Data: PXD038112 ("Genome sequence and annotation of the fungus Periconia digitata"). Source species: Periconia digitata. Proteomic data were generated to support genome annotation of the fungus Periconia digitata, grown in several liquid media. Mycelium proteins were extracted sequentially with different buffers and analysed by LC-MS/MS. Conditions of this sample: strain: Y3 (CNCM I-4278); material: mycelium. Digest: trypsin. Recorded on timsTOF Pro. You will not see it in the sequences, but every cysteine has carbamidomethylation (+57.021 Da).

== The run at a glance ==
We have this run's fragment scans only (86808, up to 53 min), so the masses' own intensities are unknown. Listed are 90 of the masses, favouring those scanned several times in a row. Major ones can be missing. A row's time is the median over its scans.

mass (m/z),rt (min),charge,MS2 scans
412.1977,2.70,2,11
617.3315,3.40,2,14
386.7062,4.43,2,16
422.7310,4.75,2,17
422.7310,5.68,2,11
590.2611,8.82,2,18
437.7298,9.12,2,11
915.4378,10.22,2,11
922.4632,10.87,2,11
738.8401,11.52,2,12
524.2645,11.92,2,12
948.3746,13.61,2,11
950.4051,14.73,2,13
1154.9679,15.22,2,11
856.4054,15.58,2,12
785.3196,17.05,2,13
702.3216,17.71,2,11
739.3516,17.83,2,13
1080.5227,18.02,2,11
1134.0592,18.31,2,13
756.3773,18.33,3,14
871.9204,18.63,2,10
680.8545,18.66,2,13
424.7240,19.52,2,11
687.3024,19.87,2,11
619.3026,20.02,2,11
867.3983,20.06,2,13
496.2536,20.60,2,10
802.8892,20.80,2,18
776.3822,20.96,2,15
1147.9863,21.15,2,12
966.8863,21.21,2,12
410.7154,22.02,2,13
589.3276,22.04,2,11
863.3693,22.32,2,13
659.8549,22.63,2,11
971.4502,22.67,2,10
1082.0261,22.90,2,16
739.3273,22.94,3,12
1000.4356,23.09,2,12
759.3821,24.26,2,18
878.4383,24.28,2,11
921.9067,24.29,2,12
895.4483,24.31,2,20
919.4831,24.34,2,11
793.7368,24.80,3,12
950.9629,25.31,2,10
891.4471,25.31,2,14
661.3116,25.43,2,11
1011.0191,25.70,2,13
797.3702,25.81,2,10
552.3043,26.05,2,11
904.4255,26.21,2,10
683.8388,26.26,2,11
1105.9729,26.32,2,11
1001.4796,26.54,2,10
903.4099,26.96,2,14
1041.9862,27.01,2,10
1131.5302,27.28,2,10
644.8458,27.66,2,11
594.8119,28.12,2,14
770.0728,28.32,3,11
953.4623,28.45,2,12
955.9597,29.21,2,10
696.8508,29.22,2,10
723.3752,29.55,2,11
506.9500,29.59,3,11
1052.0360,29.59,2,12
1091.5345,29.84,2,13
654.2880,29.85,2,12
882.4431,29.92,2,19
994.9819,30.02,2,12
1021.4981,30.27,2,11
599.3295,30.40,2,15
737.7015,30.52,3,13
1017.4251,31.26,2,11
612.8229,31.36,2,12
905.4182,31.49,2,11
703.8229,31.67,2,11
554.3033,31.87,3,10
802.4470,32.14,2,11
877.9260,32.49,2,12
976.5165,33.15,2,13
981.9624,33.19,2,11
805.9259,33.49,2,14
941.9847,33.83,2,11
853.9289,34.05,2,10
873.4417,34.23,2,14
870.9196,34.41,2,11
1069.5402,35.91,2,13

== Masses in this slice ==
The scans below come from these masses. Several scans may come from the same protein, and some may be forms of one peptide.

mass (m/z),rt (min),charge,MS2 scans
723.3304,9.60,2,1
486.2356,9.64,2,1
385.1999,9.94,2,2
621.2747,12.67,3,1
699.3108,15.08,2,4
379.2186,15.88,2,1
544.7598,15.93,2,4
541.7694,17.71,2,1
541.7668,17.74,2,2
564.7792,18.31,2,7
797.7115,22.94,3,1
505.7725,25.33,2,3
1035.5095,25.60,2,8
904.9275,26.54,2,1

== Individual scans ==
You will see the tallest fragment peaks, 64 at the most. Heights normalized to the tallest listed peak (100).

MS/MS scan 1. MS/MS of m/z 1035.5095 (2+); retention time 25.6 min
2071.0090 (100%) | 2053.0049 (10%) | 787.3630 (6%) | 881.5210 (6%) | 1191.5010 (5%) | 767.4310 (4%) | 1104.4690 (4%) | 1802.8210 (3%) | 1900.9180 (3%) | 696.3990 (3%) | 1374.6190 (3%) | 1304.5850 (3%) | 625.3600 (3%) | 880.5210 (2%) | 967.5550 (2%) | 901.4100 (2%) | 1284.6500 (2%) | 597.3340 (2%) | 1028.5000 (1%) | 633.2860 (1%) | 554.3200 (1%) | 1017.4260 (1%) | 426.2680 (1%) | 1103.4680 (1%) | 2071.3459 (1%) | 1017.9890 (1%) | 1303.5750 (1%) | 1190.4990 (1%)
Explained peaks:
  426.2680 b5
  554.3200 b7
  625.3600 b8
  633.2860 y6
  696.3990 b9
  767.4310 b10
  787.3630 y8
  880.5210 b11
  901.4100 y9
  967.5550 b12
  1103.4680 y11
  1190.4990 y12
  1303.5750 y13
  1374.6190 y14
Match: AVVGVGAAAALSSDNPGGSEGQR
Reliability: 90%

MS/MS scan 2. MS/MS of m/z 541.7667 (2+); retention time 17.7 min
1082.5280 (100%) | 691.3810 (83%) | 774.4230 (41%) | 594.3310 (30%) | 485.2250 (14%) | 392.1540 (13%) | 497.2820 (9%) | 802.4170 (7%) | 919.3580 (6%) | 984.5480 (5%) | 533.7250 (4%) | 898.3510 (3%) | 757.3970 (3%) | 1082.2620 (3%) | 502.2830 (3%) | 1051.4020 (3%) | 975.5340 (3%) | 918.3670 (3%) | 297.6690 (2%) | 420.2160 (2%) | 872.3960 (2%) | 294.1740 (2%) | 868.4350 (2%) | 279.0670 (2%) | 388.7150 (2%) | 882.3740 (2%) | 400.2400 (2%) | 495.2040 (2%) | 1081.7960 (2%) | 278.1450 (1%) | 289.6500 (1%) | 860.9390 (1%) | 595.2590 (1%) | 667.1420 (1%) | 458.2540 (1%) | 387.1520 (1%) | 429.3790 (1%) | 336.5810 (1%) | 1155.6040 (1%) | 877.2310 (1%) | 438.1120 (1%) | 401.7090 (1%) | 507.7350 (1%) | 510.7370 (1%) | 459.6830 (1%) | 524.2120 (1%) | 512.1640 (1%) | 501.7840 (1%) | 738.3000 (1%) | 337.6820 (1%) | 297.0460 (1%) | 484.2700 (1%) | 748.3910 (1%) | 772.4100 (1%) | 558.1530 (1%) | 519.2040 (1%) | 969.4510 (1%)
Explained peaks:
  294.1740 b3-H3PO4
  297.6690 y5^2
  337.6820 y6-NH3^2
  392.1540 b3
  485.2250 y8^2
  497.2820 y4
  594.3310 y5
  691.3810 y6
  774.4230 y7-H3PO4
  872.3960 y7
  969.4510 y8
  1082.5280 prec
Match: LPT(ph)PPPQPR
Reliability: 98%

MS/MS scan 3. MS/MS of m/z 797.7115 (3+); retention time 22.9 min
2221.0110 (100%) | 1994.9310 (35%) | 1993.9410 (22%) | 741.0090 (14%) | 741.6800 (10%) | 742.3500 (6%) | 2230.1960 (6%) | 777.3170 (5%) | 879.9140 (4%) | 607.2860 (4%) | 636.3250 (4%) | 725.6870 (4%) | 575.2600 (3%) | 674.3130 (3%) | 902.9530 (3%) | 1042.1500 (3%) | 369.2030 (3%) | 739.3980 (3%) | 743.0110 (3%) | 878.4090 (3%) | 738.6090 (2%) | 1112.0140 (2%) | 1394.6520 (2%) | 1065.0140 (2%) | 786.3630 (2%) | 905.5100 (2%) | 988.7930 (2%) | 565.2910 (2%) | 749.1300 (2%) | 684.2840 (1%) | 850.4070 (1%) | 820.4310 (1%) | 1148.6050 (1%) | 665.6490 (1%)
Explained peaks:
  565.2910 b6
  575.2600 y11^2
  607.2860 internal PSPPPM
  636.3250 b7
  741.0090 y22^3
  786.3630 y15^2
  820.4310 b9
  878.4090 y17^2
  1994.9310 y20
  2221.0110 y22
Match: AVPEPAAPSPPPMDMSSKPNAGSR
Reliability: 90%

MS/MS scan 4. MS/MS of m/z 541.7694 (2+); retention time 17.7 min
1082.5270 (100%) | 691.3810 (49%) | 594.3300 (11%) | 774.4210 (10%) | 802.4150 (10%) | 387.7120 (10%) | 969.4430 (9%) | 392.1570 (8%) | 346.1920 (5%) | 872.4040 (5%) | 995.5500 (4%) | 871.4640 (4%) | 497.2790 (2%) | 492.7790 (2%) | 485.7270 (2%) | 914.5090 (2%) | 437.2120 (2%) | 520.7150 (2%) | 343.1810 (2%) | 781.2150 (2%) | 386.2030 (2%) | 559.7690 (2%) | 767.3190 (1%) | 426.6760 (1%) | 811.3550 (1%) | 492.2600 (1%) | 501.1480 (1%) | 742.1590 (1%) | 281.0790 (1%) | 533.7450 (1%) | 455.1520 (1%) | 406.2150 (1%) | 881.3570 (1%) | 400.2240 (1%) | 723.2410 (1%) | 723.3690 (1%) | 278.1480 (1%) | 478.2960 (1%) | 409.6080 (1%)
Same precursor as scan 2 and at about the same time. Recurring here: that scan's b3, y4, y5, y6, y7 and y8.
Explained peaks:
  346.1920 y6^2
  387.7120 y7-H3PO4^2
  392.1570 b3
  400.2240 y3
  492.7790 prec-H3PO4^2
  497.2790 y4
  594.3300 y5
  691.3810 y6
  774.4210 y7-H3PO4
  811.3550 b7
  871.4640 y8-H3PO4
  872.4040 y7
  969.4430 y8
  1082.5270 prec
Match: LPT(ph)PPPQPR
Reliability: 99%

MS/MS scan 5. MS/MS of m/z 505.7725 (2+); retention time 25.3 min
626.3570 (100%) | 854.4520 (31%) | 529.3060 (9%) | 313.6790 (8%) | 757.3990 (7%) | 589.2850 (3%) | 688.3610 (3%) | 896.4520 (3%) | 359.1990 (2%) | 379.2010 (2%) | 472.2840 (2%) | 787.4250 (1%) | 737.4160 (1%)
Explained peaks:
  313.6790 y6^2
  359.1990 y3
  379.2010 y7^2
  472.2840 y4
  529.3060 y5
  626.3570 y6
  757.3990 y7
  854.4520 y8
Match: GVPMPGLPSR
Reliability: 99%

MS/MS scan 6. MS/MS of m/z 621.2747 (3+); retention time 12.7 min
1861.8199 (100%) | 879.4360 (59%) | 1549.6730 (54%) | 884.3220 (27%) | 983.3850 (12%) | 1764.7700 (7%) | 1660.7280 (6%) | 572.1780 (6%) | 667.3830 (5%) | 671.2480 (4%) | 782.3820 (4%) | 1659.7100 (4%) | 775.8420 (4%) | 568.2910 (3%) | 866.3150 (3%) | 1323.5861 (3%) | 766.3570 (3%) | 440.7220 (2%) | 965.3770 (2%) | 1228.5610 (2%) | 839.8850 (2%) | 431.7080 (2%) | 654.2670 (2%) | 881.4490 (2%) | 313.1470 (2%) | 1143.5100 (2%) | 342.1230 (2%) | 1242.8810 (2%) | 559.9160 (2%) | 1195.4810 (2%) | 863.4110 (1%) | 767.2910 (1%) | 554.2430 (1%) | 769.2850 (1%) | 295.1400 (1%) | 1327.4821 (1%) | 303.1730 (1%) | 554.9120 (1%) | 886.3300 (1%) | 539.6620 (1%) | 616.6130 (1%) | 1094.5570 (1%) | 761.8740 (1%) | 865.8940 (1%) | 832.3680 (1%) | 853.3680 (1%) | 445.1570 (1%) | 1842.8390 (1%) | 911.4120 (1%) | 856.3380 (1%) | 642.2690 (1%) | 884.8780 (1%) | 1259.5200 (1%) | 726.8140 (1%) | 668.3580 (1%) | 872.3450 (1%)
Explained peaks:
  295.1400 b3-H2O
  303.1730 y2
  313.1470 b3
  431.7080 y7-NH3^2
  559.9160 y14^3
  568.2910 y4
  572.1780 internal PEDDD
  654.2670 b6
  671.2480 internal PEDDDV
  726.8140 y12^2
  769.2850 b7
  782.3820 y6
  866.3150 b8-H2O
  879.4360 y7
  884.3220 b8
  965.3770 b9-H2O
  983.3850 b9
  1195.4810 b11
  1323.5861 y11
  1549.6730 y13
  1659.7100 y14-H2O
  1660.7280 y14-NH3
  1764.7700 y15
  1861.8199 prec
Match: PSQPEDDDVPDVQHQR
Reliability: 99%

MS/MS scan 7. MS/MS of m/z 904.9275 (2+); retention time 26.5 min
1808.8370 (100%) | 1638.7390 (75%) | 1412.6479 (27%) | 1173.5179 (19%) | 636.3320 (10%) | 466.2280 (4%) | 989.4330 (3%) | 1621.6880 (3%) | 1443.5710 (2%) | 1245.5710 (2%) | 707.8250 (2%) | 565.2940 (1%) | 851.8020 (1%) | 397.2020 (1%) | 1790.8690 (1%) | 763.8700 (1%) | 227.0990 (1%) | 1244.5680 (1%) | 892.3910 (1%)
Relative to scan 3, this peptide measures about 582.27 Da lighter. The peaks in common include scan 3's b6 and b7. Shifted by that mass: that scan's y20 to 1412.6479 (y14 here), y22 to 1638.7390 (y16 here).
Explained peaks:
  227.0990 internal PE
  397.2020 b4
  466.2280 internal PEPAA
  565.2940 b6
  636.3320 b7
  892.3910 y8
  989.4330 y9
  1173.5179 y11
  1244.5680 y12
  1412.6479 y14
  1638.7390 y16
  1808.8370 prec
Match: AVPEPAAPSPPPMDMSSK
Reliability: 90%

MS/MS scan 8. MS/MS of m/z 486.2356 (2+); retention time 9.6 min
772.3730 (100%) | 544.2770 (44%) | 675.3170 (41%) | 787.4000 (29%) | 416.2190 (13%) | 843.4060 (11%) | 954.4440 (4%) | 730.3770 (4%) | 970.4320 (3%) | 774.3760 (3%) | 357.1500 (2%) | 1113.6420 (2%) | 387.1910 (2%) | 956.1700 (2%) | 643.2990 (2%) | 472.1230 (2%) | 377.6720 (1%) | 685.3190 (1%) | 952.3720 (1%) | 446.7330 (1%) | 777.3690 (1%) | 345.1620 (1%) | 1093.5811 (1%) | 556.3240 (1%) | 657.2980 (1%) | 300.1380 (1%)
Explained peaks:
  416.2190 y4
  544.2770 y6
  675.3170 y7
  772.3730 y8
  843.4060 y9
Match: GAAPMGAPGSR
Reliability: 99%

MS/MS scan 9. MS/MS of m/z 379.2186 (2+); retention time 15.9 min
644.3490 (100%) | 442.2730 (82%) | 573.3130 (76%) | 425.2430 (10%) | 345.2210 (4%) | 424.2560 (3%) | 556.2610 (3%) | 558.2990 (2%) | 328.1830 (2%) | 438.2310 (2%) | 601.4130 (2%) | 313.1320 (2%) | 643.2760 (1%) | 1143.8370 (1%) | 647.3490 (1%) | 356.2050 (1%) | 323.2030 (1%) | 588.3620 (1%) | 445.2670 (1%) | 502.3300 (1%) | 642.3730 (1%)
Explained peaks:
  345.2210 y3
  425.2430 y4-NH3
  442.2730 y4
  573.3130 y5
  644.3490 y6
Match: IAMPVAR
Reliability: 99%

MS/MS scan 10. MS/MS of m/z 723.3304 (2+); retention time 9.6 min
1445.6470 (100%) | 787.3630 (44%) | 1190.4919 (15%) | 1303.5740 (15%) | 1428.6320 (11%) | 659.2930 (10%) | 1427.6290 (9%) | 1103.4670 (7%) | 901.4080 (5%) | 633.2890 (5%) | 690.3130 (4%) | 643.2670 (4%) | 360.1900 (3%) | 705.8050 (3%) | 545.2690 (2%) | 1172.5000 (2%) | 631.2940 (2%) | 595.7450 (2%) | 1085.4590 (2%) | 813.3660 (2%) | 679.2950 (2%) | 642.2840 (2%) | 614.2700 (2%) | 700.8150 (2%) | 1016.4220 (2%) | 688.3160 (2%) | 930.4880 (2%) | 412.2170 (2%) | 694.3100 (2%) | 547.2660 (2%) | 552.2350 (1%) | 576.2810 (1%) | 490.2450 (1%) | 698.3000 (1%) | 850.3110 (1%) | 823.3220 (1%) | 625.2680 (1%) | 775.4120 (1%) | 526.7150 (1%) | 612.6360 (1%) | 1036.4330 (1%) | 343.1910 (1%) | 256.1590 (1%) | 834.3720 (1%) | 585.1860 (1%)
Relative to scan 1, the neutral mass is about 624.36 Da lighter. Recurring here: scan 1's y6, y8, y9, y11, y12 and y13. Moved by the same mass: that scan's b11 to 256.1590 (b3 here), b12 to 343.1910 (b4 here).
Explained peaks:
  256.1590 b3
  343.1910 b4
  360.1900 y3
  412.2170 b5-H2O
  552.2350 y11^2
  595.7450 y12^2
  631.2940 a7
  633.2890 y6
  659.2930 b7
  679.2950 y14-NH3^2
  690.3130 y7
  787.3630 y8
  813.3660 b9
  901.4080 y9
  1016.4220 y10
  1085.4590 y11-H2O
  1103.4670 y11
  1172.5000 y12-H2O
  1190.4919 y12
  1303.5740 y13
  1445.6470 prec
Match: AALSSDNPGGSEGQR
Reliability: 99%

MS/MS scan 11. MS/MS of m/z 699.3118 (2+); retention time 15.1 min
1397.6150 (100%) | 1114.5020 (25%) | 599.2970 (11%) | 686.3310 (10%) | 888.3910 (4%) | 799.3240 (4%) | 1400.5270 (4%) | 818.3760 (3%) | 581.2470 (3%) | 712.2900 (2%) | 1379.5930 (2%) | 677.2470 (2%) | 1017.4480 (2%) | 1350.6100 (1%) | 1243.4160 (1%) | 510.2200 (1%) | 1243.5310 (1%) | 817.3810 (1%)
Explained peaks:
  510.2200 b5
  581.2470 b6
  599.2970 y5
  686.3310 y6
  712.2900 b7
  799.3240 b8
  817.3810 y7
  888.3910 y8
  1017.4480 y9
  1114.5020 y10
  1243.5310 y11
  1397.6150 prec
Match: GPEPEAMSPPEEK
Reliability: 99%

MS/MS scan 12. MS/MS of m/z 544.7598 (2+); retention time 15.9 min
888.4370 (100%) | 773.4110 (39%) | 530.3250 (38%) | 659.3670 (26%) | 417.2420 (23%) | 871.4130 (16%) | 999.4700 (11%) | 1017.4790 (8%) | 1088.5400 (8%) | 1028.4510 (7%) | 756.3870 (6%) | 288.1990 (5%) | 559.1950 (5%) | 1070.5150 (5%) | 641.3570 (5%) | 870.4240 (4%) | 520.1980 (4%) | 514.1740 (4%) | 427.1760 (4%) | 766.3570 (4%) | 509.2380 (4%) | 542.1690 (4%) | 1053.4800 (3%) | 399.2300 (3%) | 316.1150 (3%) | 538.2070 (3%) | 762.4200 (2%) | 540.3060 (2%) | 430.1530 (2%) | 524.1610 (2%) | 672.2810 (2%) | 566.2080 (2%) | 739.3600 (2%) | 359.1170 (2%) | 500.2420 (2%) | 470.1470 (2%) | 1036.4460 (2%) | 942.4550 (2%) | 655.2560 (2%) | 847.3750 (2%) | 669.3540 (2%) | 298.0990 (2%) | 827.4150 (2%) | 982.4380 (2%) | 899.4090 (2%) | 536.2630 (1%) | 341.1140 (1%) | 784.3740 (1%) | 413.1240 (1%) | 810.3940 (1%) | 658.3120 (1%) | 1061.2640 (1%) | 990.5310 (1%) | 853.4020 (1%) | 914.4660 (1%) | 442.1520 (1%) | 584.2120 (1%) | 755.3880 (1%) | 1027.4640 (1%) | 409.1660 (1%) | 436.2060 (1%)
Explained peaks:
  288.1990 y2
  298.0990 b3-H2O
  316.1150 b3
  359.1170 internal EDN
  399.2300 y3-H2O
  413.1240 b4-NH3
  417.2420 y3
  430.1530 b4
  436.2060 y7-NH3^2
  500.2420 y8-H2O^2
  509.2380 y8^2
  530.3250 y4
  542.1690 b5-NH3
  559.1950 b5
  641.3570 y5-H2O
  655.2560 b6-NH3
  659.3670 y5
  672.2810 b6
  755.3880 y6-H2O
  756.3870 y6-NH3
  773.4110 y6
  870.4240 y7-H2O
  871.4130 y7-NH3
  888.4370 y7
  999.4700 y8-H2O
  1017.4790 y8
Match: AEDNEIELR
Reliability: 99%

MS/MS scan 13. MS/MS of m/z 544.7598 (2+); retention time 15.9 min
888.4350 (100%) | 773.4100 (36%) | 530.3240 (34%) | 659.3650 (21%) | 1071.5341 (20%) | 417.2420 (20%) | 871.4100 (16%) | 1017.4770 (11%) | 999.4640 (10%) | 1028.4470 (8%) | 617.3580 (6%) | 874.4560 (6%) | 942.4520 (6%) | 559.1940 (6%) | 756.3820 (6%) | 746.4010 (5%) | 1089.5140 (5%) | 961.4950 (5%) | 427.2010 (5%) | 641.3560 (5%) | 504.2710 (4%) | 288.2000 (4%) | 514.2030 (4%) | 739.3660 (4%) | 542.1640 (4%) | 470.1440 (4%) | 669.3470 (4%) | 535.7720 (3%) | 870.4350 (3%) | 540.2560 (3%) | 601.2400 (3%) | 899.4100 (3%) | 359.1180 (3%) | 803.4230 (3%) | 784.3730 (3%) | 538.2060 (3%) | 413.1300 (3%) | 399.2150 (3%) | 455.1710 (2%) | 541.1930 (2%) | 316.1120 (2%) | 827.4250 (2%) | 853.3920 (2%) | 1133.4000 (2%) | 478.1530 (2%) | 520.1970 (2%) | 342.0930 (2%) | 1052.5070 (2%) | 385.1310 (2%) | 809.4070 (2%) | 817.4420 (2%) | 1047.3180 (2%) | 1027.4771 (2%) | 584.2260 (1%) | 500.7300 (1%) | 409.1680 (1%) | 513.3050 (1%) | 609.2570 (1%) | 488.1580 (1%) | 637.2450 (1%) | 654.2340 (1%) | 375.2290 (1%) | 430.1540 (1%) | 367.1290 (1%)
The same precursor as scan 12 and at about the same time. Recurring here: scan 12's b5, y2, y3, y4, y5, y6, y7 and y8.
Explained peaks:
  288.2000 y2
  316.1120 b3
  359.1180 internal EDN
  413.1300 b4-NH3
  417.2420 y3
  430.1540 b4
  488.1580 internal EDNE
  500.7300 y8-NH3^2
  513.3050 y4-NH3
  530.3240 y4
  542.1640 b5-NH3
  559.1940 b5
  641.3560 y5-H2O
  659.3650 y5
  756.3820 y6-NH3
  773.4100 y6
  871.4100 y7-NH3
  888.4350 y7
  999.4640 y8-H2O
  1017.4770 y8
Match: AEDNEIELR
Reliability: 99%
Probable co-eluting peptide: QSAGELESLR, 2+, precursor 545.27. Ions: y3 375.2290, y4 504.2710, y5 617.3580, y6 746.4010, y7 803.4230, y8 874.4560

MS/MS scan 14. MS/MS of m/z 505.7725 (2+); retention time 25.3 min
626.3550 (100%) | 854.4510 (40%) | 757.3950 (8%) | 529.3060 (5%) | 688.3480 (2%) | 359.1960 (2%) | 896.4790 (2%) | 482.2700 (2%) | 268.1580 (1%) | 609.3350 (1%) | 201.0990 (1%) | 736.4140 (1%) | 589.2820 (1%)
The same precursor as scan 5 and at about the same time. The peaks in common include that scan's y5, y6, y7 and y8.
Explained peaks:
  529.3060 y5
  609.3350 y6-NH3
  626.3550 y6
  757.3950 y7
  854.4510 y8
Match: GVPMPGLPSR
Reliability: 90%

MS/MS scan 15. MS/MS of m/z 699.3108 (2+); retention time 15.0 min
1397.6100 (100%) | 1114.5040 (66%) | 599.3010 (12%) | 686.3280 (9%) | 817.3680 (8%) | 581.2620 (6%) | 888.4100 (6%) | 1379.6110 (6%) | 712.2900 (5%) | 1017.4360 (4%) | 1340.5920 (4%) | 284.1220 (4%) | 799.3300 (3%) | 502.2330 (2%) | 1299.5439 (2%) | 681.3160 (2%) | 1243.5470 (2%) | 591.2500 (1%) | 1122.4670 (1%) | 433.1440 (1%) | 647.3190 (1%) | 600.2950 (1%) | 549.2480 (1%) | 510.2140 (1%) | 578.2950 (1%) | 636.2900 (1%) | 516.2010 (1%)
The same precursor as scan 11 and at about the same time. The peaks in common include scan 11's b8, y5, y6, y7, y8, y9, y10 and y11.
Explained peaks:
  284.1220 b3
  510.2140 b5
  549.2480 y10-NH3^2
  581.2620 b6
  599.3010 y5
  686.3280 y6
  712.2900 b7
  799.3300 b8
  817.3680 y7
  888.4100 y8
  1017.4360 y9
  1114.5040 y10
  1122.4670 b11
  1243.5470 y11
  1340.5920 y12
  1397.6100 prec
Match: GPEPEAMSPPEEK
Reliability: 99%

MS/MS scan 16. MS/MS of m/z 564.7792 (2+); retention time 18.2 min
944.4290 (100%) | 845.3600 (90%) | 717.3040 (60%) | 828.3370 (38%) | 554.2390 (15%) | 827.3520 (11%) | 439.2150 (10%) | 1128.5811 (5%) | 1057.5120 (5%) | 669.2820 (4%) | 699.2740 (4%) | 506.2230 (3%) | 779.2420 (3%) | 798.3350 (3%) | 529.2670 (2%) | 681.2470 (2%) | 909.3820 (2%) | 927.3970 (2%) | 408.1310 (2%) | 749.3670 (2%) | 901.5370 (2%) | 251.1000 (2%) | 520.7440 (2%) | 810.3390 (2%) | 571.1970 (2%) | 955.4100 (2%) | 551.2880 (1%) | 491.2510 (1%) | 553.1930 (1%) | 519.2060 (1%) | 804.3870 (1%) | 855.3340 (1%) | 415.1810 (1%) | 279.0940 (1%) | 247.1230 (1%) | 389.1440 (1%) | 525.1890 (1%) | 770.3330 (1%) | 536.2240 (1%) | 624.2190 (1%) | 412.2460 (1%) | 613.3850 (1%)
Explained peaks:
  251.1000 internal YD-CO
  279.0940 internal YD
  439.2150 y3
  506.2230 internal VQYD
  520.7440 y8-NH3^2
  554.2390 y4
  571.1970 internal YDYE
  717.3040 y5
  827.3520 y6-H2O
  828.3370 y6-NH3
  845.3600 y6
  927.3970 y7-NH3
  944.4290 y7
  1057.5120 y8
Match: ALVQYDYEK
Reliability: 99%

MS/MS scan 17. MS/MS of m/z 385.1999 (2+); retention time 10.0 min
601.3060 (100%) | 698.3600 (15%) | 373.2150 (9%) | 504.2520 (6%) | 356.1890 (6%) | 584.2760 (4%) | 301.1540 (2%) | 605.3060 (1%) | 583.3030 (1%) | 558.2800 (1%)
Explained peaks:
  301.1540 y5^2
  356.1890 y3-NH3
  373.2150 y3
  504.2520 y4
  583.3030 y5-H2O
  584.2760 y5-NH3
  601.3060 y5
  698.3600 y6
Match: APPMPTR
Reliability: 99%

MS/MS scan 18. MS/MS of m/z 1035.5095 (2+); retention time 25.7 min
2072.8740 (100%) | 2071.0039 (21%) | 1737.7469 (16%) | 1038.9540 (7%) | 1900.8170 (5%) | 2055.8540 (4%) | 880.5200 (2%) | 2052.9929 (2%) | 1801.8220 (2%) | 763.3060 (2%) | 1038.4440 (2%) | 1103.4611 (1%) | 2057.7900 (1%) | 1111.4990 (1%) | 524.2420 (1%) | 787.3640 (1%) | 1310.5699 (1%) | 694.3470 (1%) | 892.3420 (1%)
Same precursor as scan 1 and at about the same time. The peaks in common include scan 1's b11, y8 and y11.
Explained peaks:
  787.3640 y8
  880.5200 b11
  1103.4611 y11
Match: AVVGVGAAAALSSDNPGGSEGQR
Reliability: 60%

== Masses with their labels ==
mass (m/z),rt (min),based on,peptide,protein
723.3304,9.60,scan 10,AALSSDNPGGSEGQR,Actin binding protein (A0A9W4XHU7)
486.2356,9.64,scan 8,GAAPMGAPGSR,Actin binding protein (A0A9W4XHU7)
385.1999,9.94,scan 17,APPMPTR,Actin binding protein (A0A9W4XHU7)
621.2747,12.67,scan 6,PSQPEDDDVPDVQHQR,Actin binding protein (A0A9W4XHU7)
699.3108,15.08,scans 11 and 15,GPEPEAMSPPEEK,Actin binding protein (A0A9W4XHU7)
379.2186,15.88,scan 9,IAMPVAR,Actin binding protein (A0A9W4XHU7)
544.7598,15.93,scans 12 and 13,AEDNEIELR,Actin binding protein (A0A9W4XHU7)
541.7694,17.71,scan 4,LPT(ph)PPPQPR,Actin binding protein (A0A9W4XHU7)
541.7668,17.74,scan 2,LPT(ph)PPPQPR,Actin binding protein (A0A9W4XHU7)
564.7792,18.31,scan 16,ALVQYDYEK,Actin binding protein (A0A9W4XHU7)
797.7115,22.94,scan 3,AVPEPAAPSPPPMDMSSKPNAGSR,Actin binding protein (A0A9W4XHU7)
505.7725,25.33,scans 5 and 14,GVPMPGLPSR,Actin binding protein (A0A9W4XHU7)
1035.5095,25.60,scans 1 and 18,AVVGVGAAAALSSDNPGGSEGQR,Actin binding protein (A0A9W4XHU7)
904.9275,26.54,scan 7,AVPEPAAPSPPPMDMSSK,Actin binding protein (A0A9W4XHU7)

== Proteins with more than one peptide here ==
- Scans 1, 2, 3, 4, 5, 6, 7, 8, 9, 10, 11, 12, 13, 14, 15, 16 and 17: 13 peptides of Actin binding protein (PDIGIT_LOCUS5228, A0A9W4XHU7). These scans cover residues 503-572, 586-612 and 652-692 of its 819 residues. Scan 18 may belong here too.